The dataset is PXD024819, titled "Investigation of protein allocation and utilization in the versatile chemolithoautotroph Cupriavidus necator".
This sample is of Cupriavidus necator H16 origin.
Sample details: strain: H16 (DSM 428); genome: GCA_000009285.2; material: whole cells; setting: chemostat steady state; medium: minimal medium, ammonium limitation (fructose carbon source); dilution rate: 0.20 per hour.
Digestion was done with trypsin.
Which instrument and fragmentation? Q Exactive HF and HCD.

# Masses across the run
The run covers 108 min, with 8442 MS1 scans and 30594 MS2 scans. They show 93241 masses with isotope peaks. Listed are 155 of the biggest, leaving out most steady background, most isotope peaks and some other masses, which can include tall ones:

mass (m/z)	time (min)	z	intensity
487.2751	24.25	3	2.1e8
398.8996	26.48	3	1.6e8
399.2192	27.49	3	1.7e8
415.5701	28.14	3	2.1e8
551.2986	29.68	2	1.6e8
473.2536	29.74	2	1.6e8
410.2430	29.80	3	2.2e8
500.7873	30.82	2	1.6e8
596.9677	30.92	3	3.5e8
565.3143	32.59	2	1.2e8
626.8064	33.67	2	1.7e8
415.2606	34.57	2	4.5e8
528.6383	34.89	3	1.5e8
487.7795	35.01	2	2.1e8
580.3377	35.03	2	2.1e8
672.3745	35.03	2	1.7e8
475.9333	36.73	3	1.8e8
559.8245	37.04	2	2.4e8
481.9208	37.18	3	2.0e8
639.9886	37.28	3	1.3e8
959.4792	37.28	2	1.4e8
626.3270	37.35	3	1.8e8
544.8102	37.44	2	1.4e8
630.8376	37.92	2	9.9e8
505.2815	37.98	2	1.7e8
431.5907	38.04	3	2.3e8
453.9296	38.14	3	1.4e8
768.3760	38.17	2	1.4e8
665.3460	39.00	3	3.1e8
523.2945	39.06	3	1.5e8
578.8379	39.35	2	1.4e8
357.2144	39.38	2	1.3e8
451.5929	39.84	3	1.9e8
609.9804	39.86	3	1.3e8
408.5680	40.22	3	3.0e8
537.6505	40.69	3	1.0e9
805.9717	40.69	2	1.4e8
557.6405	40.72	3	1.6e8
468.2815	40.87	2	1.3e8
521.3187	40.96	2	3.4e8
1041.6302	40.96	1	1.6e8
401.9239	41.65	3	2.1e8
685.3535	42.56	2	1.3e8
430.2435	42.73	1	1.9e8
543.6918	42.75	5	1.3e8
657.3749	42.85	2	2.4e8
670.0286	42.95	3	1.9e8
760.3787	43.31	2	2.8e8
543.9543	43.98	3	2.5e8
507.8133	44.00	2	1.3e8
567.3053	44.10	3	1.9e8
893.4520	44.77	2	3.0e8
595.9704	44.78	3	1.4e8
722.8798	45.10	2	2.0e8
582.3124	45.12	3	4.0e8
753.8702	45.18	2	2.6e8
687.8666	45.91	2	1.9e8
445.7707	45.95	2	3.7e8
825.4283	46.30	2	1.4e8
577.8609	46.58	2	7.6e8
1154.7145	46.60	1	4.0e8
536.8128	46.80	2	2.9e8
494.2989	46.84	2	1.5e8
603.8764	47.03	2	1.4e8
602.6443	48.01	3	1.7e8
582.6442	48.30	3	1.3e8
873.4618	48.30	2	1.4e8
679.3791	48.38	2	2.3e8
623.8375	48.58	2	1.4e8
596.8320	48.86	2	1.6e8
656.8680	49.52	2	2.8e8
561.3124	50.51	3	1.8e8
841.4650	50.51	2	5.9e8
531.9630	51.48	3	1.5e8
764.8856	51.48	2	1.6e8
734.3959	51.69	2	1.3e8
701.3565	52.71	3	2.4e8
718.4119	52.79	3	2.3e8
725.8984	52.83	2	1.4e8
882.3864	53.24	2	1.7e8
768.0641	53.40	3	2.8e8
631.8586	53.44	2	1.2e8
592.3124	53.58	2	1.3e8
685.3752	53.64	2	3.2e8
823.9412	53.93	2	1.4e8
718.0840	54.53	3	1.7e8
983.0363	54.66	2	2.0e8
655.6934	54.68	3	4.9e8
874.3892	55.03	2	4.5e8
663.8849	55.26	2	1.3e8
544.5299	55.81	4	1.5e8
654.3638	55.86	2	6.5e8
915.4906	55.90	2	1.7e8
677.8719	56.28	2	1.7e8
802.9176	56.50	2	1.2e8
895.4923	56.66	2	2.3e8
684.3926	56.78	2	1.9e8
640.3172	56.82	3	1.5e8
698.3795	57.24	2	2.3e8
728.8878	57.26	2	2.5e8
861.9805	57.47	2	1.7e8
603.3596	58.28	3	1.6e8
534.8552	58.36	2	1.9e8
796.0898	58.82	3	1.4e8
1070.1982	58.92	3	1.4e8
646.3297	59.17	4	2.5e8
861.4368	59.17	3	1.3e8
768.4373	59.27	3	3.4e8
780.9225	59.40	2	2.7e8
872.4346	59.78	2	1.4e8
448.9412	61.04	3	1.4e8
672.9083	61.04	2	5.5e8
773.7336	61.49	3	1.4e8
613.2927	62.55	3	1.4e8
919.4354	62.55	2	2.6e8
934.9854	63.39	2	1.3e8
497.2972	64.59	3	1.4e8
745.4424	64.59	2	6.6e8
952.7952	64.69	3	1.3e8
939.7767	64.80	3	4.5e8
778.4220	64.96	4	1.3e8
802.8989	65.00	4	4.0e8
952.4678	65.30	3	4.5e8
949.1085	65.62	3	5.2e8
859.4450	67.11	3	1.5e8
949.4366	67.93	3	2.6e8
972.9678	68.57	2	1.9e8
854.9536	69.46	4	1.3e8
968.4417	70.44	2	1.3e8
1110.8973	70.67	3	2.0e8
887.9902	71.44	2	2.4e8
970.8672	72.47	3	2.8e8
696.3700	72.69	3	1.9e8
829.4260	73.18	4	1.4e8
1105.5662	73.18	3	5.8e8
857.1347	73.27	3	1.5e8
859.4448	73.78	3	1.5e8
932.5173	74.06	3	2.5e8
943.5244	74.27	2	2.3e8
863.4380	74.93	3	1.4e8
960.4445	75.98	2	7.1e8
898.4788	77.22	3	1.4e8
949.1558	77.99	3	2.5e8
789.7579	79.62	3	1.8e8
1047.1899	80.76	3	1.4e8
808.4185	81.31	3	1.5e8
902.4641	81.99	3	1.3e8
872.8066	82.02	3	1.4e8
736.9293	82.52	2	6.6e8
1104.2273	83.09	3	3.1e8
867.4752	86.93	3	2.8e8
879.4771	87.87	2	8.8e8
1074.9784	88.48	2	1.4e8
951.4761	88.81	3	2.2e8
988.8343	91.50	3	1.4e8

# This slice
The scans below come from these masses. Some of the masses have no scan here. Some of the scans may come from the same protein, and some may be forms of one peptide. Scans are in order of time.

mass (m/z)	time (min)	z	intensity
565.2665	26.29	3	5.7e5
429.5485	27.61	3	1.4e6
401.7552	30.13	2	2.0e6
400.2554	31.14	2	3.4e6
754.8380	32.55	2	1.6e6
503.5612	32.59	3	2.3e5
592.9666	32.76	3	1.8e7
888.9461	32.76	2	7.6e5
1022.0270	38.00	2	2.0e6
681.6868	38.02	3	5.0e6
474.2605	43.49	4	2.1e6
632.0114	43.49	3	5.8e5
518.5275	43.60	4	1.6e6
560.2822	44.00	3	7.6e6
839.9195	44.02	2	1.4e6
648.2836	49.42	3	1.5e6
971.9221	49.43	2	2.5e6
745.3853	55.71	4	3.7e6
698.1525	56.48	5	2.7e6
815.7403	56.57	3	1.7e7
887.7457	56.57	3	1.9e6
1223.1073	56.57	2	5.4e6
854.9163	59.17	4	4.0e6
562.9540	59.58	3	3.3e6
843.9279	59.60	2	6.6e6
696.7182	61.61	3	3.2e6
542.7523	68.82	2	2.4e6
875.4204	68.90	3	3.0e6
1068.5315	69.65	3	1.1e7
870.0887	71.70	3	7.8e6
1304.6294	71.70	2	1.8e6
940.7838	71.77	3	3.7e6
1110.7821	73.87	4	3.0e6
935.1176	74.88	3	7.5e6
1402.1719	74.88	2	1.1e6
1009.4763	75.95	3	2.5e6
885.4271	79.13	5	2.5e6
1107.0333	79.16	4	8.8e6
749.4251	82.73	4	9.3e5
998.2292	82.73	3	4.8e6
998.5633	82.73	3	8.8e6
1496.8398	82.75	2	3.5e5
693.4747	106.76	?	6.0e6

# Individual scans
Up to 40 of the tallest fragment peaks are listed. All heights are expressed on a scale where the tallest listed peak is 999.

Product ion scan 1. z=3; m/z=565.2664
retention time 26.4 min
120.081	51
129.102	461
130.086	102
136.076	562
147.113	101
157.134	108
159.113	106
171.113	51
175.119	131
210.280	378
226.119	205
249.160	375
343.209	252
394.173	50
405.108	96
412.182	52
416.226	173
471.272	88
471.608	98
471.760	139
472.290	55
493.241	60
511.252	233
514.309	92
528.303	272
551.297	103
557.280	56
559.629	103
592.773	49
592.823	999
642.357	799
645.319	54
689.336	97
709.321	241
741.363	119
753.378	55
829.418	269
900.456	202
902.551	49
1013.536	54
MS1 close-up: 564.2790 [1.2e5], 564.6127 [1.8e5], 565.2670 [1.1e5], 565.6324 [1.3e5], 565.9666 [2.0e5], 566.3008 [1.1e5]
Fragment annotation: 147.113 (y1), 514.309 (y5), 829.418 (y8), 900.456 (y9), 1013.536 (y10), 709.321 (y13++), 129.102 (y1-H2O), 130.086 (y1-NH3), 343.209 (y3-NH3), 249.160 (a2), 405.108 (internal DEC[+57.0215]), 136.076 (imm(Y))
Putative peptide: YIDEC[+57.0215]LAGEEGPRGK
Confidence in the match: 90%
Protein: Fructose-1,6-bisphosphatase class 1 1 (fbp1, Q0KCY0)

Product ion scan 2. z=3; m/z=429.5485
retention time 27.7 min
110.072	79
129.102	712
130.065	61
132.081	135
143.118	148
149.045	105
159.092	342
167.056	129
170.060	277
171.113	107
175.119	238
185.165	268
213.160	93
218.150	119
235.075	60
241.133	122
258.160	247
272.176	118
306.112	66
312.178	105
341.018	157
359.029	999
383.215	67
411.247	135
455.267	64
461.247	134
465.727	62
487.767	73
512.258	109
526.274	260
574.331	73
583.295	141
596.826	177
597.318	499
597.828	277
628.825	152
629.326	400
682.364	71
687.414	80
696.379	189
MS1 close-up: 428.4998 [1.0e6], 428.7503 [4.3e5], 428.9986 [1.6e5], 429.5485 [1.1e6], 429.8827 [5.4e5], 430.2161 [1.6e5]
Fragment annotation: 175.119 (y1), 312.178 (y2), 411.247 (y3), 526.274 (y4), 696.379 (y6), 465.727 (y8++), 258.160 (a2), 306.112 (internal ASM[+15.9949]), 110.072 (imm(H)), 159.092 (imm(W))
Putative peptide: WVASM[+15.9949]VADVHR
Confidence in the match: 90%
Other candidates: WIASM[+15.9949]VAEAHR (5%)
Another sequence also explains some of the peaks.
Protein: Fructose-1,6-bisphosphatase class 1 1 (fbp1, Q0KCY0)

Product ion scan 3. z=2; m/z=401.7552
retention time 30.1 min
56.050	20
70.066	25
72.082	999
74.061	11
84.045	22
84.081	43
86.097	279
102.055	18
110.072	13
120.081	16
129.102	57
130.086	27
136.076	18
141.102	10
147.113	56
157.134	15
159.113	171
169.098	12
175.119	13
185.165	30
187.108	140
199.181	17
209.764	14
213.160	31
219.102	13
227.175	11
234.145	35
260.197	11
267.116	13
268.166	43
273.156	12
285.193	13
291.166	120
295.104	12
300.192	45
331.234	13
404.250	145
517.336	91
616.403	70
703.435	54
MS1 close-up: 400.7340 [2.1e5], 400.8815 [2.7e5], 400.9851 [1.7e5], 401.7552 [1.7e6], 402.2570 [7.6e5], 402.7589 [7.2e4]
Fragment annotation: 147.113 (y1), 234.145 (y2), 291.166 (y3), 404.250 (y4), 517.336 (y5), 616.403 (y6), 703.435 (y7), 187.108 (b2), 129.102 (y1-H2O), 130.086 (y1-NH3), 273.156 (y3-H2O), 300.192 (y6-NH3++), 169.098 (b2-H2O), 268.166 (b3-H2O), 159.113 (a2), 185.165 (internal VI-CO), 199.181 (internal IL-CO), 213.160 (internal VI), 227.175 (internal IL), 72.082 (imm(V)), 84.081 (imm(K-NH3)), 86.097 (imm(L/I))
Putative peptide: VSVILGSK
Confidence in the match: 99%
Protein: Fructose-1,6-bisphosphatase class 1 1 (fbp1, Q0KCY0)

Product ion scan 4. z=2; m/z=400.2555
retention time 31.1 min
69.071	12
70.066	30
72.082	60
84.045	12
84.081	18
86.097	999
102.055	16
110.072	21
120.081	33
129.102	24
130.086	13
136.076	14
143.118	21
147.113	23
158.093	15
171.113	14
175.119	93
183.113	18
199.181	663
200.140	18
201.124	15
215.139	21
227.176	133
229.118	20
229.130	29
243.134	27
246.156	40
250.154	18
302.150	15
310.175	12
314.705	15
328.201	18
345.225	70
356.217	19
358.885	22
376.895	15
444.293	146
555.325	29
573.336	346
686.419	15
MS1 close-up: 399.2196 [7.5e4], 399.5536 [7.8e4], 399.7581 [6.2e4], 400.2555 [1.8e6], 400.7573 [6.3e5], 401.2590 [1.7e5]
Fragment annotation: 175.119 (y1), 246.156 (y2), 345.225 (y3), 444.293 (y4), 573.336 (y5), 686.419 (y6), 227.176 (b2), 356.217 (b3), 158.093 (y1-NH3), 229.130 (y2-NH3), 328.201 (y3-NH3), 555.325 (y5-H2O), 199.181 (a2), 143.118 (internal VA-CO), 171.113 (internal VA), 201.124 (internal EV-CO), 215.139 (internal IE-CO), 229.118 (internal EV), 243.134 (internal IE), 72.082 (imm(V)), 84.045 (imm(E-H2O)), 86.097 (imm(L/I)), 102.055 (imm(E))
Putative peptide: LIEVVAR
Confidence in the match: 99%
Protein: Fructose-1,6-bisphosphatase class 1 1 (fbp1, Q0KCY0)

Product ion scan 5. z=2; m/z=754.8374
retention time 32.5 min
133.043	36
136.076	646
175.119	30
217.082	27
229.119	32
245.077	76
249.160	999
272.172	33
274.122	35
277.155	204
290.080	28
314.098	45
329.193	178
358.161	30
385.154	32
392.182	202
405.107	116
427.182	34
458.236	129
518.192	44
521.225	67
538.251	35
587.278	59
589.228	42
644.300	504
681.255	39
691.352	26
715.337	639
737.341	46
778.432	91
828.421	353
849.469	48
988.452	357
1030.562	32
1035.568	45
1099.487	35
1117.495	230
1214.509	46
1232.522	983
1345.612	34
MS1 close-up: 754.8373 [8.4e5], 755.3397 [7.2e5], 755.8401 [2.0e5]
Compared with scan 1, the neutral mass is about 185.12 Da lighter. Shifted by that mass: scan 1's y5 to 329.193 (y3 here), y8 to 644.300 (y6 here), y9 to 715.337 (y7 here), y10 to 828.421 (y8 here).
Fragment annotation: 175.119 (y1), 272.172 (y2), 329.193 (y3), 458.236 (y4), 587.278 (y5), 644.300 (y6), 715.337 (y7), 828.421 (y8), 988.452 (y9), 1117.495 (y10), 1232.522 (y11), 1345.612 (y12), 277.155 (b2), 392.182 (b3), 521.225 (b4), 681.255 (b5), 1099.487 (y10-H2O), 1214.509 (y11-H2O), 249.160 (a2), 217.082 (internal DE-CO), 229.119 (internal ID), 245.077 (internal DE), 274.122 (internal C[+57.0215]L), 290.080 (internal EC[+57.0215]), 358.161 (internal IDE), 405.107 (internal DEC[+57.0215]), 518.192 (internal IDEC[+57.0215]), 133.043 (imm(C(cam))), 136.076 (imm(Y))
Putative peptide: YIDEC[+57.0215]LAGEEGPR
Confidence in the match: 99%
Protein: Fructose-1,6-bisphosphatase class 1 1 (fbp1, Q0KCY0)

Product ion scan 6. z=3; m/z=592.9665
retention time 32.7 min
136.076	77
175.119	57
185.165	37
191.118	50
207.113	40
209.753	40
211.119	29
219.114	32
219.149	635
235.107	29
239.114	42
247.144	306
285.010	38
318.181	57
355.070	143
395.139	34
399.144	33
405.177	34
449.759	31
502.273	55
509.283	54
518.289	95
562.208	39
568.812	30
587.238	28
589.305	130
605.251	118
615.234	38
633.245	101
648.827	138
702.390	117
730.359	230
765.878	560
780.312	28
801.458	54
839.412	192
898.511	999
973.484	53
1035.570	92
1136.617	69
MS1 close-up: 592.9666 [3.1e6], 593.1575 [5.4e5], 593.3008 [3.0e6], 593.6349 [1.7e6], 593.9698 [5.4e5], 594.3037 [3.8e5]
Fragment annotation: 175.119 (y1), 502.273 (y6), 589.305 (y7), 702.390 (y8), 801.458 (y9), 898.511 (y10), 449.759 (y10++), 1035.570 (y11), 518.289 (y11++), 1136.617 (y12), 568.812 (y12++), 648.827 (y13++), 730.359 (y14++), 765.878 (y15++), 839.412 (y16++), 247.144 (b2), 318.181 (b3), 509.283 (y11-H2O++), 219.149 (a2), 191.118 (internal FA-CO), 207.113 (internal AY-CO), 211.119 (internal TH-CO), 219.114 (internal FA), 235.107 (internal AY), 239.114 (internal TH), 395.139 (internal AYC[+57.0215]), 399.144 (internal C[+57.0215]TH), 562.208 (internal YC[+57.0215]TH), 136.076 (imm(Y))
Putative peptide: VFAYC[+57.0215]THPVLSGGAAAR
Confidence in the match: 99%
Protein: Ribose-phosphate pyrophosphokinase (prsA, Q0KEP8)

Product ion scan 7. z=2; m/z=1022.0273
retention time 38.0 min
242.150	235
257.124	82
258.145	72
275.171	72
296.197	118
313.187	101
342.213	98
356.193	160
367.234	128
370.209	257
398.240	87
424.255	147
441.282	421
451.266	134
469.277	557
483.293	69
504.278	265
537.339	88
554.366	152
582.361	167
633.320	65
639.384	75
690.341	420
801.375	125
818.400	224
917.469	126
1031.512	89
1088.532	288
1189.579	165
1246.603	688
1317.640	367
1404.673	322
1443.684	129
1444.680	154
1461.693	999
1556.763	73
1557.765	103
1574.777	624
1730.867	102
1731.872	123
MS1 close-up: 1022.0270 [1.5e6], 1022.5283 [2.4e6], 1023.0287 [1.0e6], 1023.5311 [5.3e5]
Fragment annotation: 275.171 (y2), 504.278 (y4), 633.320 (y5), 690.341 (y6), 818.400 (y7), 917.469 (y8), 1031.512 (y9), 1088.532 (y10), 1189.579 (y11), 1246.603 (y12), 1317.640 (y13), 1404.673 (y14), 1461.693 (y15), 1574.777 (y16), 1730.867 (y18), 242.150 (b3), 313.187 (b4), 370.209 (b5), 469.277 (b6), 582.361 (b7), 639.384 (b8), 258.145 (y2-NH3), 801.375 (y7-NH3), 1443.684 (y15-H2O), 1556.763 (y16-H2O), 451.266 (b6-H2O), 342.213 (a5), 441.282 (a6), 554.366 (a7), 257.124 (internal QQ), 1444.680 (y15-H2O isotope), 1557.765 (y16-H2O isotope), 1731.872 (y18 isotope)
Putative peptide: GALAGVLGSAGTGNVQGETQQK
Confidence in the match: 99%
Protein: Fructose-1,6-bisphosphatase class 1 1 (fbp1, Q0KCY0)

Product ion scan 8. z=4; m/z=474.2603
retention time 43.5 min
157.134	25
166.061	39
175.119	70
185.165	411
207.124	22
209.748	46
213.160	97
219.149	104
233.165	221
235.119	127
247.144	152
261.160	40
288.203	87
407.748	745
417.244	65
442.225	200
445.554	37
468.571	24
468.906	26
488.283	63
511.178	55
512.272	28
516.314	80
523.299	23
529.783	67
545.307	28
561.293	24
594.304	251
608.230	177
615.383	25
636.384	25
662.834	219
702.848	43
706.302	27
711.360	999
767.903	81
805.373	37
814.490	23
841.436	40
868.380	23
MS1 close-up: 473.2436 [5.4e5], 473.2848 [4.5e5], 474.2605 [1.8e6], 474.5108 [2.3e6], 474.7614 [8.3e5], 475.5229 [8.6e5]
Fragment annotation: 175.119 (y1), 545.307 (y5), 814.490 (y7), 407.748 (y7++), 529.783 (y9++), 594.304 (y10++), 662.834 (y11++), 442.225 (y11+++), 711.360 (y12++), 767.903 (y13++), 512.272 (y13+++), 841.436 (y14++), 561.293 (y14+++), 213.160 (b2), 702.848 (y12-NH3++), 185.165 (a2), 207.124 (internal PH-CO), 219.149 (internal VF-CO), 233.165 (internal FL-CO), 235.119 (internal PH), 247.144 (internal VF), 261.160 (internal FL), 511.178 (internal HEED), 608.230 (internal PHEED)
Putative peptide: IVFLPHEEDLREAIGR
Confidence in the match: 99%
Protein: alanine transaminase (H16_A2267, Q0K9F7)

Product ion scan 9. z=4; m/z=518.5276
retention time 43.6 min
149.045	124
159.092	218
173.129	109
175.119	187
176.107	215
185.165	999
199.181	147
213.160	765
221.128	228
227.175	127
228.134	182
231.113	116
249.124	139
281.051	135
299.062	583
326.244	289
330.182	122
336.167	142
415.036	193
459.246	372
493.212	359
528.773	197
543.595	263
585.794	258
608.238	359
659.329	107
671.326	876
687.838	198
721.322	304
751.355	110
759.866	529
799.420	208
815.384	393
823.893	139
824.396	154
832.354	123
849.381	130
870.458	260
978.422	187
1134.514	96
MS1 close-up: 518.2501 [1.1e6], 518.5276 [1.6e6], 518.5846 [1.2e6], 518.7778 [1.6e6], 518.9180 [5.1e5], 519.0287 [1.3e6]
Fragment annotation: 175.119 (y1), 459.246 (y3), 671.326 (y5), 336.167 (y5++), 799.420 (y6), 870.458 (y7), 528.773 (y8++), 585.794 (y9++), 659.329 (y10++), 687.838 (y11++), 759.866 (y13++), 823.893 (y14++), 213.160 (b2), 326.244 (b3), 751.355 (y13-NH3++), 815.384 (y14-NH3++), 185.165 (a2), 199.181 (internal LL-CO), 227.175 (internal LL), 228.134 (internal VQ), 159.092 (imm(W)), 824.396 (y14++ isotope)
Putative peptide: VLLVQGSGFNWAKPDHFR
Confidence in the match: 99%
Protein: alanine transaminase (H16_A2267, Q0K9F7)

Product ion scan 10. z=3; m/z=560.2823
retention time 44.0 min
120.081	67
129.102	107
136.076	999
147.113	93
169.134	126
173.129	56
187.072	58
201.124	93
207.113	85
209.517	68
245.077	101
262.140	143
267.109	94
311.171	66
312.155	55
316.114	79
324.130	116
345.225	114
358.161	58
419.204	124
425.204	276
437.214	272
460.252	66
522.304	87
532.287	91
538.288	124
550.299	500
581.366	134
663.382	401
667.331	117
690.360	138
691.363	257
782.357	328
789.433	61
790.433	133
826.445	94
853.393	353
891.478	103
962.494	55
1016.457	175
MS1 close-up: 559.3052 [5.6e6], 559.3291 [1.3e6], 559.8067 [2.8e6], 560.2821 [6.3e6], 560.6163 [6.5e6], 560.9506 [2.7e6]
Fragment annotation: 147.113 (y1), 262.140 (y2), 425.204 (y3), 538.288 (y4), 667.331 (y5), 782.357 (y6), 853.393 (y7), 1016.457 (y8), 267.109 (b2), 324.130 (b3), 437.214 (b4), 550.299 (b5), 663.382 (b6), 826.445 (b7), 129.102 (y1-H2O), 419.204 (b4-H2O), 532.287 (b5-H2O), 522.304 (a5), 187.072 (internal AD), 245.077 (internal DE), 316.114 (internal ADE), 358.161 (internal DEI), 136.076 (imm(Y))
Putative peptide: EHGLIIYADEIYDK
Confidence in the match: 99%
Protein: alanine transaminase (H16_A2267, Q0K9F7)

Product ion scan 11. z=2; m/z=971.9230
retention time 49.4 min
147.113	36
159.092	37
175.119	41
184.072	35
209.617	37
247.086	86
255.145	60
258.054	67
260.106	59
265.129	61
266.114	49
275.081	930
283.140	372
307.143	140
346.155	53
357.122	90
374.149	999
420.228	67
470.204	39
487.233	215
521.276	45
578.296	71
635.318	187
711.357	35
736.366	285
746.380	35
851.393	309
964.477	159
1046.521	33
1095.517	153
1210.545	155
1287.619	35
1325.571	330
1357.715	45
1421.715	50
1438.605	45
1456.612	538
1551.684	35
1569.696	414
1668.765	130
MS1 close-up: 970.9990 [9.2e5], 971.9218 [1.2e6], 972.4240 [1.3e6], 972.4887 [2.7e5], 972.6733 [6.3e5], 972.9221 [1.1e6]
Fragment annotation: 147.113 (y1), 307.143 (y2), 420.228 (y3), 521.276 (y4), 578.296 (y5), 635.318 (y6), 736.366 (y7), 851.393 (y8), 964.477 (y9), 1095.517 (y10), 1210.545 (y11), 1325.571 (y12), 1456.612 (y13), 1569.696 (y14), 1668.765 (y15), 275.081 (b2), 374.149 (b3), 487.233 (b4), 1438.605 (y13-H2O), 1551.684 (y14-H2O), 258.054 (b2-NH3), 357.122 (b3-NH3), 470.204 (b4-NH3), 247.086 (a2), 346.155 (a3), 260.106 (internal C[+57.0215]V)
Putative peptide: NC[+57.0215]VIMDDMIDTGGTLC[+57.0215]K
Confidence in the match: 99%
Protein: Ribose-phosphate pyrophosphokinase (prsA, Q0KEP8)

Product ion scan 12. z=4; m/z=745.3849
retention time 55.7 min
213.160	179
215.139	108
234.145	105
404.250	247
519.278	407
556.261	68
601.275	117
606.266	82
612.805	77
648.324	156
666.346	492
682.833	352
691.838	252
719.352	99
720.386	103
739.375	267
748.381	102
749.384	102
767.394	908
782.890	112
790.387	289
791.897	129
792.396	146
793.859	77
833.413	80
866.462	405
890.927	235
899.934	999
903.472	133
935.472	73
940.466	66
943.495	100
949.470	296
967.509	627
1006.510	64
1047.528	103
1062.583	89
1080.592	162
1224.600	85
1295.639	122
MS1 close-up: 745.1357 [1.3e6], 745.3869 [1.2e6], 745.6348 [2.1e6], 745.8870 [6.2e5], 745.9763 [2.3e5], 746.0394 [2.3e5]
Fragment annotation: 234.145 (y2), 404.250 (y4), 519.278 (y5), 666.346 (y6), 767.394 (y7), 866.462 (y8), 967.509 (y9), 1080.592 (y10), 213.160 (b2), 556.261 (b10++), 1224.600 (b11), 612.805 (b11++), 1295.639 (b12), 648.324 (b12++), 691.838 (b13++), 748.381 (b14++), 791.897 (b15++), 899.934 (b17++), 949.470 (b18++), 749.384 (y7-H2O), 1062.583 (y10-H2O), 682.833 (b13-H2O++), 739.375 (b14-H2O++), 782.890 (b15-H2O++), 833.413 (b16-H2O++), 890.927 (b17-H2O++), 940.466 (b18-H2O++), 1047.528 (b20-H2O++), 215.139 (internal LT), 792.396 (b15++ isotope)
Putative peptide: VLYDGHTHTSIASLSTDVLTVTFN[+0.9840]GLSK with an M+1 precursor
Confidence in the match: 90%
Protein: alanine transaminase (H16_A2267, Q0K9F7)

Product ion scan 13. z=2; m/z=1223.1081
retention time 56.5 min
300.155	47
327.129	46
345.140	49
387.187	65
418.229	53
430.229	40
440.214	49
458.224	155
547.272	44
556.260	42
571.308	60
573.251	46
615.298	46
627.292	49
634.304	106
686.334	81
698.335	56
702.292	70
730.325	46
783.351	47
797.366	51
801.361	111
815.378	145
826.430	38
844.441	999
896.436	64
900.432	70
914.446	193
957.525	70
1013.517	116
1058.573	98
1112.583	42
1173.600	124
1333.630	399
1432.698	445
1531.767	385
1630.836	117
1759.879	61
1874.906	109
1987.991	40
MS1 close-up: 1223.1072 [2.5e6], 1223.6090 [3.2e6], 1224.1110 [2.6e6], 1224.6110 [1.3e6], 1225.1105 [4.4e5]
Fragment annotation: 418.229 (y4), 547.272 (y5), 634.304 (y6), 844.441 (y8), 957.525 (y9), 1058.573 (y10), 1173.600 (y11), 1333.630 (y12), 1432.698 (y13), 1531.767 (y14), 1630.836 (y15), 1759.879 (y16), 1874.906 (y17), 1987.991 (y18), 300.155 (b3), 387.187 (b4), 458.224 (b5), 571.308 (b6), 686.334 (b7), 815.378 (b8), 914.446 (b9), 1013.517 (b10), 1112.583 (b11), 826.430 (y8-H2O), 440.214 (b5-H2O), 797.366 (b8-H2O), 896.436 (b9-H2O), 430.229 (a5), 345.140 (internal ADSA), 556.260 (internal PLSEE)
Putative peptide: IADSALDEVVVC[+57.0215]DTIPLSEEAAK
Confidence in the match: 99%
Protein: Ribose-phosphate pyrophosphokinase (prsA, Q0KEP8)

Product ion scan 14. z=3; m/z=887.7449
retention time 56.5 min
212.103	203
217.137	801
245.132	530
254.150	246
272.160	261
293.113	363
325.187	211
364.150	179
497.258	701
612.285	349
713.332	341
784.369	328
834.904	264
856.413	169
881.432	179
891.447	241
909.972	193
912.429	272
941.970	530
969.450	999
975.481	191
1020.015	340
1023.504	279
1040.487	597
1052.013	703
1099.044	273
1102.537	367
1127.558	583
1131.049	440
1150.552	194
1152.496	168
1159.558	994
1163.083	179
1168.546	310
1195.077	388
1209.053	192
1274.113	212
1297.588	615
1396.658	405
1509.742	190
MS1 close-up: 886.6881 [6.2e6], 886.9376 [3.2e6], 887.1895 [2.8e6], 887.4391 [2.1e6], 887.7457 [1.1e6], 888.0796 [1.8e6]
Fragment annotation: 497.258 (y4), 612.285 (y5), 713.332 (y6), 784.369 (y7), 912.429 (y9), 969.450 (y10), 1040.487 (y11), 1168.546 (y12), 1297.588 (y13), 1396.658 (y14), 1509.742 (y15), 856.413 (y17++), 1209.053 (y23++), 245.132 (b2), 1152.496 (b10), 217.137 (a2), 212.103 (internal NP), 293.113 (internal YE), 364.150 (internal YEA)
Putative peptide: LMYEANPMAMLVEQAGGAATN[+0.9840]GHQR
Confidence in the match: 99%
Protein: Fructose-1,6-bisphosphatase class 1 1 (fbp1, Q0KCY0)

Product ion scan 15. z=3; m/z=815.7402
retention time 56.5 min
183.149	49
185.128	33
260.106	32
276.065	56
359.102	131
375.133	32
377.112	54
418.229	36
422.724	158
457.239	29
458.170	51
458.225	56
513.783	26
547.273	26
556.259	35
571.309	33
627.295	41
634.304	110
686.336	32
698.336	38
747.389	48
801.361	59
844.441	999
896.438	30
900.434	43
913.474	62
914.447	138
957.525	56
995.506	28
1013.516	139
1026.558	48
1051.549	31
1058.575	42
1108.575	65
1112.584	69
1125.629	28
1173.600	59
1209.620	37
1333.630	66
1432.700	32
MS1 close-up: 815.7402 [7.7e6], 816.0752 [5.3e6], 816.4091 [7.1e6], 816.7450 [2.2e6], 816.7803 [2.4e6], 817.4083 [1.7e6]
The same neutral mass as scan 13, in a different charge state and at about the same time. The peaks in common include scan 13's y5, y6, y8, y9, y10, y11, y12 and y13.
Fragment annotation: 418.229 (y4), 547.273 (y5), 634.304 (y6), 747.389 (y7), 844.441 (y8), 422.724 (y8++), 957.525 (y9), 1058.575 (y10), 1173.600 (y11), 1333.630 (y12), 1432.700 (y13), 185.128 (b2), 458.225 (b5), 571.309 (b6), 686.336 (b7), 914.447 (b9), 1013.516 (b10), 1112.584 (b11), 896.438 (b9-H2O), 995.506 (b10-H2O), 260.106 (internal VC[+57.0215]), 276.065 (internal C[+57.0215]D), 359.102 (internal C[+57.0215]DT-H2O), 375.133 (internal VC[+57.0215]D), 377.112 (internal C[+57.0215]DT), 556.259 (internal PLSEE), 627.295 (internal PLSEEA)
Putative peptide: IADSALDEVVVC[+57.0215]DTIPLSEEAAK
Confidence in the match: 99%
Protein: Ribose-phosphate pyrophosphokinase (prsA, Q0KEP8)
Further peaks fit a co-eluting peptide: VGRTEDIAAIVLTGGGSALYSGAIR [z=3] - 913.474 (b9), 1026.558 (b10), 1051.549 (y11), 1108.575 (y12), 1125.629 (b11), 1209.620 (y13)

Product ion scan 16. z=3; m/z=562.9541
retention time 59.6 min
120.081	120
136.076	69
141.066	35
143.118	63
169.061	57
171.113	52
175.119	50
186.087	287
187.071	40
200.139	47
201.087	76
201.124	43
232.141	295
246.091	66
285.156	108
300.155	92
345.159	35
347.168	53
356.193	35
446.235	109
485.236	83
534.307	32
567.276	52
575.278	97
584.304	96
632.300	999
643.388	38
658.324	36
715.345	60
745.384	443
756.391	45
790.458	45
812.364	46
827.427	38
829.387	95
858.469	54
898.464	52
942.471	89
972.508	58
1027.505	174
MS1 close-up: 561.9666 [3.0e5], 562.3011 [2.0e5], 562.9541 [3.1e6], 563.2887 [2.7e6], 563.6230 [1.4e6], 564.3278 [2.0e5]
Fragment annotation: 175.119 (y1), 232.141 (y2), 347.168 (y3), 446.235 (y4), 575.278 (y5), 632.300 (y6), 745.384 (y7), 858.469 (y8), 972.508 (y9), 186.087 (b2), 285.156 (b3), 356.193 (b4), 485.236 (b5), 584.304 (b6), 715.345 (b7), 829.387 (b8), 942.471 (b9), 169.061 (b2-NH3), 567.276 (b6-NH3), 812.364 (b8-NH3), 143.118 (internal VA-CO), 171.113 (internal VA), 187.071 (internal GE), 201.087 (internal AE), 246.091 (internal MN), 300.155 (internal VAE), 345.159 (internal VMN)
Putative peptide: ANVAEVMNIIGEVDGR
Confidence in the match: 99%
Protein: Ribose-phosphate pyrophosphokinase (prsA, Q0KEP8)

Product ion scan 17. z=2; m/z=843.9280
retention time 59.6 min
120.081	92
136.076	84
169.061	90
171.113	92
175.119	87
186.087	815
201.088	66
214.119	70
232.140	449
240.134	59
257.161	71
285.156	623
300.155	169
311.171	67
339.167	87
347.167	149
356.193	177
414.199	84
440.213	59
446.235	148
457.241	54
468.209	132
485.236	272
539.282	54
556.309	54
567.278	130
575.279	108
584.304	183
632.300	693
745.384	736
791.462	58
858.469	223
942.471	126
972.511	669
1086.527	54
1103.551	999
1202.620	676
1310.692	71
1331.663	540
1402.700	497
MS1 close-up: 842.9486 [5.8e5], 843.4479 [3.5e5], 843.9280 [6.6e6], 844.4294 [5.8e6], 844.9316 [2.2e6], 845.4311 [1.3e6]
The same neutral mass as scan 16, at another charge and at about the same time. Shared peaks include scan 16's y2, y3, y4, y5, y6, y7, y8 and y9.
Fragment annotation: 175.119 (y1), 232.140 (y2), 347.167 (y3), 446.235 (y4), 575.279 (y5), 632.300 (y6), 745.384 (y7), 858.469 (y8), 972.511 (y9), 1103.551 (y10), 1202.620 (y11), 1331.663 (y12), 1402.700 (y13), 186.087 (b2), 285.156 (b3), 356.193 (b4), 485.236 (b5), 584.304 (b6), 942.471 (b9), 1086.527 (y10-NH3), 169.061 (b2-NH3), 339.167 (b4-NH3), 468.209 (b5-NH3), 567.278 (b6-NH3), 257.161 (a3), 457.241 (a5), 556.309 (a6), 171.113 (internal VA), 201.088 (internal AE), 214.119 (internal NV), 300.155 (internal VAE), 414.199 (internal NVAE)
Putative peptide: ANVAEVMNIIGEVDGR
Confidence in the match: 99%
Protein: Ribose-phosphate pyrophosphokinase (prsA, Q0KEP8)

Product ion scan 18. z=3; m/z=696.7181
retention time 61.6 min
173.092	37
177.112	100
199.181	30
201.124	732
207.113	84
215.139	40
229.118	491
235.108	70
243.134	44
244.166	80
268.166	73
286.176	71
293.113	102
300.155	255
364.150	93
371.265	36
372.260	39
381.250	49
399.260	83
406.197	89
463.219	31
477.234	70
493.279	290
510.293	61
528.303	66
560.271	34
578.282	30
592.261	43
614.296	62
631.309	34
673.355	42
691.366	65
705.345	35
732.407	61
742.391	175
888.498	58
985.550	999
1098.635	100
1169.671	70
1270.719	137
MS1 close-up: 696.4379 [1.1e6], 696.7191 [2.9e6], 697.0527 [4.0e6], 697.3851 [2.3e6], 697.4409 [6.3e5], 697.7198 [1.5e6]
Fragment annotation: 244.166 (y2), 372.260 (y3), 732.407 (y6), 888.498 (y8), 985.550 (y9), 493.279 (y9++), 1098.635 (y10), 1169.671 (y11), 1270.719 (y12), 229.118 (b2), 300.155 (b3), 463.219 (b4), 592.261 (b5), 705.345 (b6), 201.124 (a2), 173.092 (internal TA), 207.113 (internal AY-CO), 215.139 (internal IT), 235.108 (internal AY), 243.134 (internal EL), 268.166 (internal IPG), 286.176 (internal ITA), 293.113 (internal YE), 364.150 (internal AYE), 399.260 (internal LITA), 406.197 (internal YEL), 477.234 (internal LAYE), 614.296 (internal PGVTC[+57.0215]V)
Putative peptide: DLAYELITAIPGVTC[+57.0215]VKPK
Confidence in the match: 99%
Protein: alanine transaminase (H16_A2267, Q0K9F7)

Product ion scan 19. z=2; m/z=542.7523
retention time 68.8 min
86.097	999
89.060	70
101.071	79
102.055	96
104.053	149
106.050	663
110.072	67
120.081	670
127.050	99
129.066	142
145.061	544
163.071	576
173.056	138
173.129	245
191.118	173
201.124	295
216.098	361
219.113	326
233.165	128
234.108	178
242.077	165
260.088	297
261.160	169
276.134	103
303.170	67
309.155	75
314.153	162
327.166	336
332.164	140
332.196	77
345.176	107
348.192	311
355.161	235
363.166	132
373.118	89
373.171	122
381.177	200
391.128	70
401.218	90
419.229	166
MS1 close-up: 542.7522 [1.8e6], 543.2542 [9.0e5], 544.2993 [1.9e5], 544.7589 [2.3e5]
Fragment annotation: 106.050 (y1), 163.071 (y2), 234.108 (y3), 381.177 (y4), 173.056 (b2), 260.088 (b3), 373.171 (b4), 216.098 (y3-H2O), 363.166 (y4-H2O), 242.077 (b3-H2O), 355.161 (b4-H2O), 145.061 (a2), 345.176 (a4), 101.071 (internal AG-CO), 129.066 (internal AG), 173.129 (internal SI-CO), 191.118 (internal FA-CO), 201.124 (internal SI), 219.113 (internal FA), 233.165 (internal LF-CO), 261.160 (internal LF), 276.134 (internal FAG), 314.153 (internal SIM-H2O), 332.164 (internal SIM), 332.196 (internal LFA), 348.192 (internal SLF), 419.229 (internal SLFA), 86.097 (imm(L/I)), 104.053 (imm(M)), 120.081 (imm(F))
Putative peptide: GDSIMSLFAGS
Confidence in the match: 99%
Protein: Ribose-phosphate pyrophosphokinase (prsA, Q0KEP8)

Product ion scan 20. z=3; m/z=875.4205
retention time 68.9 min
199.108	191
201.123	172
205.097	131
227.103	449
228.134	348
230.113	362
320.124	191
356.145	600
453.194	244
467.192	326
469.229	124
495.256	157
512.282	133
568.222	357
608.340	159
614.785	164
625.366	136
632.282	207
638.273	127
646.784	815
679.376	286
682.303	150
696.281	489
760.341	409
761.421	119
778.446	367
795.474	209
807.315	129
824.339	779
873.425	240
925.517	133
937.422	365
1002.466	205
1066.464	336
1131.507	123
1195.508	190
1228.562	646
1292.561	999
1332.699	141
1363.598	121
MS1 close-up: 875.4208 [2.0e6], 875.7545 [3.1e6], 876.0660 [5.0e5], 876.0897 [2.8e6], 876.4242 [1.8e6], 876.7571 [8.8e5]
Fragment annotation: 453.194 (y3), 227.103 (y3++), 568.222 (y4), 696.281 (y5), 824.339 (y6), 937.422 (y7), 1066.464 (y8), 1195.508 (y9), 1292.561 (y10), 646.784 (y10++), 1363.598 (y11), 682.303 (y11++), 228.134 (b2), 512.282 (b5), 625.366 (b6), 795.474 (b8), 1332.699 (b13), 632.282 (y5-CH4SO), 760.341 (y6-CH4SO), 807.315 (y6-NH3), 873.425 (y7-CH4SO), 1002.466 (y8-CH4SO), 1131.507 (y9-CH4SO), 1228.562 (y10-CH4SO), 614.785 (y10-CH4SO++), 638.273 (y10-NH3++), 495.256 (b5-NH3), 608.340 (b6-NH3), 679.376 (b7-NH3), 778.446 (b8-NH3), 925.517 (b9-NH3), 205.097 (internal FG), 320.124 (internal GFD), 356.145 (internal PEE), 467.192 (internal FGFD), 469.229 (internal PEEI)
Putative peptide: LNIGNLAVFGFDAPEEIQQDMM[+15.9949]R
Confidence in the match: 55%
Other candidates: LNIGNLAVFGFDAPEEIQQDM[+15.9949]MR (45%)
Positional isomers that this scan does not fully resolve.
Protein: alanine transaminase (H16_A2267, Q0K9F7)

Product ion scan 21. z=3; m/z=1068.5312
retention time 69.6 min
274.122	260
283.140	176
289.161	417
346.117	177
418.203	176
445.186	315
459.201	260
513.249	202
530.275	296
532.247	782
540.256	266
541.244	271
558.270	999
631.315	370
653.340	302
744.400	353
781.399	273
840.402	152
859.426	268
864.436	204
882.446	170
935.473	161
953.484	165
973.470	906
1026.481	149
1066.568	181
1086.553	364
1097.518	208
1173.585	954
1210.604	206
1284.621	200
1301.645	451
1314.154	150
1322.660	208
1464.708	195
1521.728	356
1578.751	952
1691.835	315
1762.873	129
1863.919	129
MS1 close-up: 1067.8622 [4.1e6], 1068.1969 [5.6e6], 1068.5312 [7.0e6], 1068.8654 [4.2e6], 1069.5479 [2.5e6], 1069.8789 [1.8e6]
Fragment annotation: 289.161 (y3), 418.203 (y4), 532.247 (y5), 631.315 (y6), 744.400 (y7), 859.426 (y8), 973.470 (y9), 1086.553 (y10), 1173.585 (y11), 1301.645 (y12), 1464.708 (y13), 1521.728 (y14), 1578.751 (y15), 1691.835 (y16), 1762.873 (y17), 1863.919 (y18), 1322.660 (y25++), 274.122 (b2), 459.201 (b4), 558.270 (b5), 840.402 (b8), 1026.481 (b9), 1097.518 (b10), 1210.604 (b11), 1284.621 (y12-NH3), 1314.154 (y25-NH3++), 540.256 (b5-H2O), 541.244 (b5-NH3), 530.275 (a5), 283.140 (internal PGQ), 346.117 (internal C[+57.0215]AN), 445.186 (internal C[+57.0215]ANV), 653.340 (internal PGQWAI)
Putative peptide: LC[+57.0215]ANVPGQWAIQTALGGYQSINDLVNEGGR with an M+2 precursor
Confidence in the match: 99%
Protein: alanine transaminase (H16_A2267, Q0K9F7)

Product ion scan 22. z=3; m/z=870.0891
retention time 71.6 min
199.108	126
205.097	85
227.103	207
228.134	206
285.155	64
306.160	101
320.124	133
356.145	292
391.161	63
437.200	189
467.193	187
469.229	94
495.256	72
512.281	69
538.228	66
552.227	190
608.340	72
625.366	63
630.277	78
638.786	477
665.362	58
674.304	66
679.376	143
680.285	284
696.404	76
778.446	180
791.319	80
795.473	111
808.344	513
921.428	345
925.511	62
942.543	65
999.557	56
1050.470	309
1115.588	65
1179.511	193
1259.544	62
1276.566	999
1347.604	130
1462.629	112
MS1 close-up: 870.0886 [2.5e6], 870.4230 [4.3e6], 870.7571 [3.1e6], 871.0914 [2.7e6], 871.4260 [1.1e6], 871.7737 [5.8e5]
Fragment annotation: 306.160 (y2), 437.200 (y3), 552.227 (y4), 680.285 (y5), 808.344 (y6), 921.428 (y7), 1050.470 (y8), 1179.511 (y9), 1276.566 (y10), 638.786 (y10++), 1347.604 (y11), 674.304 (y11++), 1462.629 (y12), 228.134 (b2), 512.281 (b5), 625.366 (b6), 696.404 (b7), 795.473 (b8), 942.543 (b9), 999.557 (b10), 791.319 (y6-NH3), 1259.544 (y10-NH3), 630.277 (y10-NH3++), 495.256 (b5-NH3), 608.340 (b6-NH3), 679.376 (b7-NH3), 778.446 (b8-NH3), 925.511 (b9-NH3), 199.108 (internal PE-CO), 205.097 (internal FG), 227.103 (internal PE), 285.155 (internal NIG), 320.124 (internal GFD), 356.145 (internal PEE), 391.161 (internal GFDA), 467.193 (internal FGFD), 469.229 (internal PEEI)
Putative peptide: LNIGNLAVFGFDAPEEIQQDMMR
Confidence in the match: 99%
Protein: alanine transaminase (H16_A2267, Q0K9F7)

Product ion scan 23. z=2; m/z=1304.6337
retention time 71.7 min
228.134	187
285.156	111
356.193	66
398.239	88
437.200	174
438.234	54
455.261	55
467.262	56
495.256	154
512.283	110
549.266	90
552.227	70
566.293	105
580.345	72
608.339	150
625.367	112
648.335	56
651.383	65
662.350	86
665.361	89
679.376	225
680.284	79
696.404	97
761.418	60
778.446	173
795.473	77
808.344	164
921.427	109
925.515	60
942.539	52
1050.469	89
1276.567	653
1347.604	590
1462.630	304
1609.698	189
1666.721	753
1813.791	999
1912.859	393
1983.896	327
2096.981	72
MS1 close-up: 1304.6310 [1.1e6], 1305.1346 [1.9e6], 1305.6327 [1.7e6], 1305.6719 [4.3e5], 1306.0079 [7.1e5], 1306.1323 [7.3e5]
Same neutral mass as scan 22, in a different charge state and at about the same time. Shared peaks include scan 22's y4, y5, y6, y7, y8, y10, y11 and y12.
Fragment annotation: 437.200 (y3), 552.227 (y4), 680.284 (y5), 808.344 (y6), 921.427 (y7), 1050.469 (y8), 1276.567 (y10), 1347.604 (y11), 1462.630 (y12), 1609.698 (y13), 1666.721 (y14), 1813.791 (y15), 1912.859 (y16), 1983.896 (y17), 2096.981 (y18), 228.134 (b2), 398.239 (b4), 512.283 (b5), 625.367 (b6), 696.404 (b7), 795.473 (b8), 942.539 (b9), 495.256 (b5-NH3), 608.339 (b6-NH3), 679.376 (b7-NH3), 778.446 (b8-NH3), 925.515 (b9-NH3), 285.156 (internal NIG), 356.193 (internal GNLA)
Putative peptide: LNIGNLAVFGFDAPEEIQQDMMR
Confidence in the match: 98%
Protein: alanine transaminase (H16_A2267, Q0K9F7)

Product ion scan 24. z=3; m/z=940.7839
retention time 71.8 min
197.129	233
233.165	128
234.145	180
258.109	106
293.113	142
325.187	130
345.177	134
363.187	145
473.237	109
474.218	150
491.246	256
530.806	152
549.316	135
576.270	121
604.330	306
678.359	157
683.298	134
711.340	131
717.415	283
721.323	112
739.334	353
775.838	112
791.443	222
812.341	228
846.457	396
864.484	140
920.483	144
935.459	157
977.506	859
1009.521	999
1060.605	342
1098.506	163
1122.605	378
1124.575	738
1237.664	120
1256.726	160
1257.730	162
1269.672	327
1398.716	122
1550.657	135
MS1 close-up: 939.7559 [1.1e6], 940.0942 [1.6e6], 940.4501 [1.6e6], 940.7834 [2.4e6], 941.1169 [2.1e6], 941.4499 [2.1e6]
Fragment annotation: 234.145 (y2), 363.187 (y3), 491.246 (y4), 604.330 (y5), 717.415 (y6), 846.457 (y7), 1009.521 (y8), 1122.605 (y9), 1269.672 (y10), 1398.716 (y11), 576.270 (b5), 739.334 (b6), 935.459 (b8), 1550.657 (b13), 345.177 (y3-H2O), 473.237 (y4-H2O), 474.218 (y4-NH3), 721.323 (b6-H2O), 711.340 (a6), 197.129 (internal PV), 258.109 (internal QE), 293.113 (internal YE), 325.187 (internal PVQ), 683.298 (internal PVQDDQ)
Putative peptide: LDLSM[+15.9949]YPVQDDQEFIYELLQESK with an M+1 precursor
Confidence in the match: 99%
Protein: alanine transaminase (H16_A2267, Q0K9F7)

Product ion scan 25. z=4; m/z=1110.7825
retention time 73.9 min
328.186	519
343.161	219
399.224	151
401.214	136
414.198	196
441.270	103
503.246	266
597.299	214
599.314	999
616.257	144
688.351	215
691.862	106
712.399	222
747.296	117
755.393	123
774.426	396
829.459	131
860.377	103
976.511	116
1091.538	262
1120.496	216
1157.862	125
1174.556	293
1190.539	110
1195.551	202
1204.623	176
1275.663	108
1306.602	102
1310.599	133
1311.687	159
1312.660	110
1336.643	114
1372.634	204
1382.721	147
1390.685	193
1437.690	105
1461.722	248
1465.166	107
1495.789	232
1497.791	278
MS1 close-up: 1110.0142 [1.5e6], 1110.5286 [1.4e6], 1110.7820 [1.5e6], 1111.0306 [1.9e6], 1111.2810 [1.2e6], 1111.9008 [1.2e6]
Fragment annotation: 774.426 (y6), 1465.166 (y25++), 1157.862 (y30+++), 1195.551 (y31+++), 328.186 (b3), 441.270 (b4), 755.393 (b7), 1306.602 (y22-NH3++), 343.161 (internal NEV), 399.224 (internal DVIA), 414.198 (internal ANEV)
Putative peptide: LDVIANEVLLDANEWGGHLAAMASEEM[+15.9949]ESFYEIPNRYPK with an M+2 precursor
Confidence in the match: 30%
Other candidates: LDVIANEVLLDANEWGGHLAAM[+15.9949]ASEEMESFYEIPNRYPK with an M+2 precursor (30%)
Positional isomers that this scan does not fully resolve.
Protein: Fructose-1,6-bisphosphatase class 1 1 (fbp1, Q0KCY0), if the peptide is right

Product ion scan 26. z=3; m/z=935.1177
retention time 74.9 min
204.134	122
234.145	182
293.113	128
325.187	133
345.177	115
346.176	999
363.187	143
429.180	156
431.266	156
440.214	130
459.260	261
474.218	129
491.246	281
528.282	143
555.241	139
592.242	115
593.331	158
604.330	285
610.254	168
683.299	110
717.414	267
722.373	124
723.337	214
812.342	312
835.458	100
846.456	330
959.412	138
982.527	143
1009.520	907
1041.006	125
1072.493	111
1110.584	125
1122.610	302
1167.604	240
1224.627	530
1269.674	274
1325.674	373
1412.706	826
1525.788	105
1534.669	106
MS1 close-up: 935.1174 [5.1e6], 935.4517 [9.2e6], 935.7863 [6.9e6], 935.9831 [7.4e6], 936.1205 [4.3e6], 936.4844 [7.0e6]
Fragment annotation: 234.145 (y2), 363.187 (y3), 491.246 (y4), 604.330 (y5), 717.414 (y6), 846.456 (y7), 1009.520 (y8), 1122.610 (y9), 1269.674 (y10), 1041.006 (y17++), 723.337 (b6), 1534.669 (b13), 345.177 (y3-H2O), 474.218 (y4-NH3), 325.187 (internal PVQ), 440.214 (internal PVQD), 555.241 (internal PVQDD), 683.299 (internal PVQDDQ)
Putative peptide: LDLSMYPVQDDQEFIYELLQESK
Confidence in the match: 90%
Protein: alanine transaminase (H16_A2267, Q0K9F7)

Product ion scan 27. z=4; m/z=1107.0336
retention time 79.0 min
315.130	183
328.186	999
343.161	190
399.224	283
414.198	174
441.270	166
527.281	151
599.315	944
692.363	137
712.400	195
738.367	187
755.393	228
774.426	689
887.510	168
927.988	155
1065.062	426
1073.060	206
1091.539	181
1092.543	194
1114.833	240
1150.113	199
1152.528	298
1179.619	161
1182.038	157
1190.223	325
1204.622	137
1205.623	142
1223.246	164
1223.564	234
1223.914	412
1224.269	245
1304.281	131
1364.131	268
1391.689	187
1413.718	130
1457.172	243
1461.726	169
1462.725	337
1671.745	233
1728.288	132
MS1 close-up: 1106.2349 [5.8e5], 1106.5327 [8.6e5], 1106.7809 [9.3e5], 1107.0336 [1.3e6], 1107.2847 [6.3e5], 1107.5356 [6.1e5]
Fragment annotation: 774.426 (y6), 887.510 (y7), 1179.619 (y9), 1413.718 (y11), 1182.038 (y20++), 1364.131 (y24++), 1457.172 (y25++), 1671.745 (y29++), 1114.833 (y29+++), 1728.288 (y30++), 1152.528 (y30+++), 1190.223 (y31+++), 1223.246 (y32+++), 1304.281 (y34+++), 328.186 (b3), 441.270 (b4), 755.393 (b7), 738.367 (b7-NH3), 315.130 (internal ANE), 343.161 (internal NEV), 399.224 (internal DVIA), 414.198 (internal ANEV)
Putative peptide: LDVIANEVLLDANEWGGHLAAMASEEMESFYEIPNRYPK with an M+3 precursor
Confidence in the match: 90%
Protein: Fructose-1,6-bisphosphatase class 1 1 (fbp1, Q0KCY0)

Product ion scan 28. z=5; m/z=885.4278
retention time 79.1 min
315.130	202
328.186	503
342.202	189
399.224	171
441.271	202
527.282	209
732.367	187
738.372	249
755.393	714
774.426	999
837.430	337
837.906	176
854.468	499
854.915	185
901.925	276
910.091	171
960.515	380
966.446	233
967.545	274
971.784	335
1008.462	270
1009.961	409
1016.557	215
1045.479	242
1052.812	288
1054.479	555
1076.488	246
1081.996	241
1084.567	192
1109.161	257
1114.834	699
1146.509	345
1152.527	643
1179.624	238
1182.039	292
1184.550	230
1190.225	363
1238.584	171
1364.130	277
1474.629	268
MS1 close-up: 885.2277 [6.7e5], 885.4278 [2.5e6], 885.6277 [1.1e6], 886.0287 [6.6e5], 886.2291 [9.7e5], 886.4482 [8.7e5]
Fragment annotation: 774.426 (y6), 1016.557 (y8), 1179.624 (y9), 901.925 (y14++), 966.446 (y15++), 1009.961 (y16++), 1045.479 (y17++), 1182.039 (y20++), 1238.584 (y21++), 1364.130 (y24++), 971.784 (y25+++), 1052.812 (y27+++), 1076.488 (y28+++), 1114.834 (y29+++), 1152.527 (y30+++), 1190.225 (y31+++), 328.186 (b3), 441.271 (b4), 755.393 (b7), 854.468 (b8), 967.545 (b9), 738.372 (b7-NH3), 837.430 (b8-NH3), 315.130 (internal ANE), 342.202 (internal EVL), 399.224 (internal DVIA)
Putative peptide: LDVIANEVLLDANEWGGHLAAMASEEMESFYEIPNRYPK with an M+1 precursor
Confidence in the match: 98%
Protein: Fructose-1,6-bisphosphatase class 1 1 (fbp1, Q0KCY0)

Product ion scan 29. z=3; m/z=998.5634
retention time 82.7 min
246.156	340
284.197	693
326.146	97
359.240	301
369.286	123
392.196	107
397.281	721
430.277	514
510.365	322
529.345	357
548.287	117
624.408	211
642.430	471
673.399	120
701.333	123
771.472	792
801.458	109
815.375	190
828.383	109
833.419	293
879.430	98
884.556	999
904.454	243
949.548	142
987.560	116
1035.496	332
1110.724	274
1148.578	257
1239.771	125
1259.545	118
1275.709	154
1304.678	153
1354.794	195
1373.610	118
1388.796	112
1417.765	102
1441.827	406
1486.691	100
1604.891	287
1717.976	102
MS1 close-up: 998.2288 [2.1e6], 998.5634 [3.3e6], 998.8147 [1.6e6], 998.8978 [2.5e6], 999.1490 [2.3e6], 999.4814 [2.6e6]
Fragment annotation: 246.156 (y2), 359.240 (y3), 430.277 (y4), 529.345 (y5), 642.430 (y6), 771.472 (y7), 884.556 (y8), 1110.724 (y10), 1239.771 (y11), 1354.794 (y12), 1441.827 (y13), 1604.891 (y14), 1717.976 (y15), 284.197 (b3), 397.281 (b4), 510.365 (b5), 624.408 (b6), 949.548 (b9), 1275.709 (b13), 1388.796 (b14), 369.286 (a4), 326.146 (internal NPN)
Putative peptide: AIVIINPNNPTGALYSDELLLEIVAIAR with an M+1 precursor
Confidence in the match: 99%
Protein: alanine transaminase (H16_A2267, Q0K9F7)

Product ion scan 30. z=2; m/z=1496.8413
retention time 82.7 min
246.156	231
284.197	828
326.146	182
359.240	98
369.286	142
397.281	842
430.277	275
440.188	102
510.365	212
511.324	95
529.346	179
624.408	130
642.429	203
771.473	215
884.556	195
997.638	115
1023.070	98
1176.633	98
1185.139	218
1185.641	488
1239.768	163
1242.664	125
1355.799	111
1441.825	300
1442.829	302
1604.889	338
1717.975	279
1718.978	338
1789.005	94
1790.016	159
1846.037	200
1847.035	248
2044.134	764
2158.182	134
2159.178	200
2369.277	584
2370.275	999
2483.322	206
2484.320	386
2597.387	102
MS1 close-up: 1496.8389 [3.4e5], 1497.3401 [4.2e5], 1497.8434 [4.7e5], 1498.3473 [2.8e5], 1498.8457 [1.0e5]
Fragment annotation: 246.156 (y2), 359.240 (y3), 430.277 (y4), 529.346 (y5), 642.429 (y6), 771.473 (y7), 884.556 (y8), 997.638 (y9), 1239.768 (y11), 1441.825 (y13), 1604.889 (y14), 1717.975 (y15), 1789.005 (y16), 1846.037 (y17), 2044.134 (y19), 2158.182 (y20), 2369.277 (y22), 1185.139 (y22++), 2483.322 (y23), 284.197 (b3), 397.281 (b4), 510.365 (b5), 624.408 (b6), 1176.633 (y22-NH3++), 369.286 (a4), 326.146 (internal NPN), 440.188 (internal NPNN), 1185.641 (y22++ isotope), 1442.829 (y13 isotope), 1718.978 (y15 isotope), 1790.016 (y16 isotope), 1847.035 (y17 isotope), 2159.178 (y20 isotope), 2370.275 (y22 isotope), 2484.320 (y23 isotope)
Putative peptide: AIVIINPNNPTGALYSDELLLEIVAIAR
Confidence in the match: 99%
Protein: alanine transaminase (H16_A2267, Q0K9F7)

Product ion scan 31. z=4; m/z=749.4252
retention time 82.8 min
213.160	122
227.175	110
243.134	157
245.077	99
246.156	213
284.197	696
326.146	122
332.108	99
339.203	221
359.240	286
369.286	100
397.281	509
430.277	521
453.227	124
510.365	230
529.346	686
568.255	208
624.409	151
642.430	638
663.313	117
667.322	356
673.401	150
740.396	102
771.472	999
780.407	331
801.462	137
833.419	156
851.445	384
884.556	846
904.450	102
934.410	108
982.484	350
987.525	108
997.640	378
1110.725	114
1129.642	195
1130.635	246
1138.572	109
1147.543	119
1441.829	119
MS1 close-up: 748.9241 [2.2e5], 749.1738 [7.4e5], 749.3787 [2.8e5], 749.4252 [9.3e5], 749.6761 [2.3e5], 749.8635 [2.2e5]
Fragment annotation: 246.156 (y2), 359.240 (y3), 430.277 (y4), 529.346 (y5), 642.430 (y6), 771.472 (y7), 884.556 (y8), 997.640 (y9), 1110.725 (y10), 1441.829 (y13), 284.197 (b3), 397.281 (b4), 510.365 (b5), 624.409 (b6), 1129.642 (b11-H2O), 369.286 (a4), 213.160 (internal IV), 227.175 (internal II), 243.134 (internal EL), 245.077 (internal DE), 326.146 (internal NPN), 332.108 (internal SDE), 1130.635 (b11-H2O isotope)
Putative peptide: AIVIINPNNPTGALYSDELLLEIVAIAR with an M+2 precursor
Confidence in the match: 99%
Protein: alanine transaminase (H16_A2267, Q0K9F7)

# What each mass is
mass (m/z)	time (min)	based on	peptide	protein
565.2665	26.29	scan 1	YIDEC[+57.0215]LAGEEGPRGK	fbp1
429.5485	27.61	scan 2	WVASM[+15.9949]VADVHR	fbp1
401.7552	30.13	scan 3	VSVILGSK	fbp1
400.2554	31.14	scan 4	LIEVVAR	fbp1
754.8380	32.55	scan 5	YIDEC[+57.0215]LAGEEGPR	fbp1
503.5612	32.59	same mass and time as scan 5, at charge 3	YIDEC[+57.0215]LAGEEGPR	fbp1
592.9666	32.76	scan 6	VFAYC[+57.0215]THPVLSGGAAAR	prsA
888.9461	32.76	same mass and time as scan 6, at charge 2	VFAYC[+57.0215]THPVLSGGAAAR	prsA
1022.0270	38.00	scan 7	GALAGVLGSAGTGNVQGETQQK	fbp1
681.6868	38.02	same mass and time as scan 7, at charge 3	GALAGVLGSAGTGNVQGETQQK	fbp1
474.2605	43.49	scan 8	IVFLPHEEDLREAIGR	alanine transaminase (Q0K9F7)
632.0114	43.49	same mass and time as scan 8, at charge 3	IVFLPHEEDLREAIGR	alanine transaminase (Q0K9F7)
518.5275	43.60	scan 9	VLLVQGSGFNWAKPDHFR	alanine transaminase (Q0K9F7)
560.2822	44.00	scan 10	EHGLIIYADEIYDK	alanine transaminase (Q0K9F7)
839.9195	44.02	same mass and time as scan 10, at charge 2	EHGLIIYADEIYDK	alanine transaminase (Q0K9F7)
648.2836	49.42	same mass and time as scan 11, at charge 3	NC[+57.0215]VIMDDMIDTGGTLC[+57.0215]K	prsA
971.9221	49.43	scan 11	NC[+57.0215]VIMDDMIDTGGTLC[+57.0215]K	prsA
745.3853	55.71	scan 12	VLYDGHTHTSIASLSTDVLTVTFN[+0.9840]GLSK with an M+1 precursor	alanine transaminase (Q0K9F7)
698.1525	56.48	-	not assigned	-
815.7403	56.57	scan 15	IADSALDEVVVC[+57.0215]DTIPLSEEAAK	prsA
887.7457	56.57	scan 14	LMYEANPMAMLVEQAGGAATN[+0.9840]GHQR	fbp1
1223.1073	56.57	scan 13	IADSALDEVVVC[+57.0215]DTIPLSEEAAK	prsA
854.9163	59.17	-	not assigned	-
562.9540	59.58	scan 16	ANVAEVMNIIGEVDGR	prsA
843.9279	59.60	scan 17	ANVAEVMNIIGEVDGR	prsA
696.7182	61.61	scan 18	DLAYELITAIPGVTC[+57.0215]VKPK	alanine transaminase (Q0K9F7)
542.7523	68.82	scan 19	GDSIMSLFAGS	prsA
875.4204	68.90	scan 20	LNIGNLAVFGFDAPEEIQQDMM[+15.9949]R (site uncertain)	alanine transaminase (Q0K9F7)
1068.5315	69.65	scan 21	LC[+57.0215]ANVPGQWAIQTALGGYQSINDLVNEGGR with an M+2 precursor	alanine transaminase (Q0K9F7)
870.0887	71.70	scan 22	LNIGNLAVFGFDAPEEIQQDMMR	alanine transaminase (Q0K9F7)
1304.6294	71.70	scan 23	LNIGNLAVFGFDAPEEIQQDMMR	alanine transaminase (Q0K9F7)
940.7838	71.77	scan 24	LDLSM[+15.9949]YPVQDDQEFIYELLQESK with an M+1 precursor	alanine transaminase (Q0K9F7)
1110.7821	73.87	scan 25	LDVIANEVLLDANEWGGHLAAMASEEM[+15.9949]ESFYEIPNRYPK with an M+2 precursor (only a guess)	fbp1, if the peptide is right
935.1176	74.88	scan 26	LDLSMYPVQDDQEFIYELLQESK	alanine transaminase (Q0K9F7)
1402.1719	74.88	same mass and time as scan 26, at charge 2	LDLSMYPVQDDQEFIYELLQESK	alanine transaminase (Q0K9F7)
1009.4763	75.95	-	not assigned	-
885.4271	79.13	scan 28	LDVIANEVLLDANEWGGHLAAMASEEMESFYEIPNRYPK with an M+1 precursor	fbp1
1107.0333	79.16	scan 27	LDVIANEVLLDANEWGGHLAAMASEEMESFYEIPNRYPK with an M+3 precursor	fbp1
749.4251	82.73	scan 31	AIVIINPNNPTGALYSDELLLEIVAIAR with an M+2 precursor	alanine transaminase (Q0K9F7)
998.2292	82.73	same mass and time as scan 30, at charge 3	AIVIINPNNPTGALYSDELLLEIVAIAR	alanine transaminase (Q0K9F7)
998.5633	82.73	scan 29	AIVIINPNNPTGALYSDELLLEIVAIAR with an M+1 precursor	alanine transaminase (Q0K9F7)
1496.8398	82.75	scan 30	AIVIINPNNPTGALYSDELLLEIVAIAR	alanine transaminase (Q0K9F7)
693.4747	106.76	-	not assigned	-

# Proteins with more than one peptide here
- Scans 1, 2, 3, 4, 5, 7, 14, 27 and 28: 8 peptides of Fructose-1,6-bisphosphatase class 1 1 (fbp1, Q0KCY0). These scans cover residues 27-33, 45-105, 222-236, 242-252, 277-301 and 314-321 of its 338 residues. Scan 25 may belong here too.
- Scans 6, 11, 13, 15, 16, 17 and 19: 5 peptides of Ribose-phosphate pyrophosphokinase (prsA, Q0KEP8). These scans cover residues 200-232, 245-284 and 307-317 of its 317 residues.
- Scans 8, 9, 10, 12, 18, 20, 21, 22, 23, 24, 26, 29, 30 and 31: 9 peptides of alanine transaminase (H16_A2267, Q0K9F7). These scans cover residues 38-60, 171-240, 276-305, 311-329 and 338-394 of its 411 residues.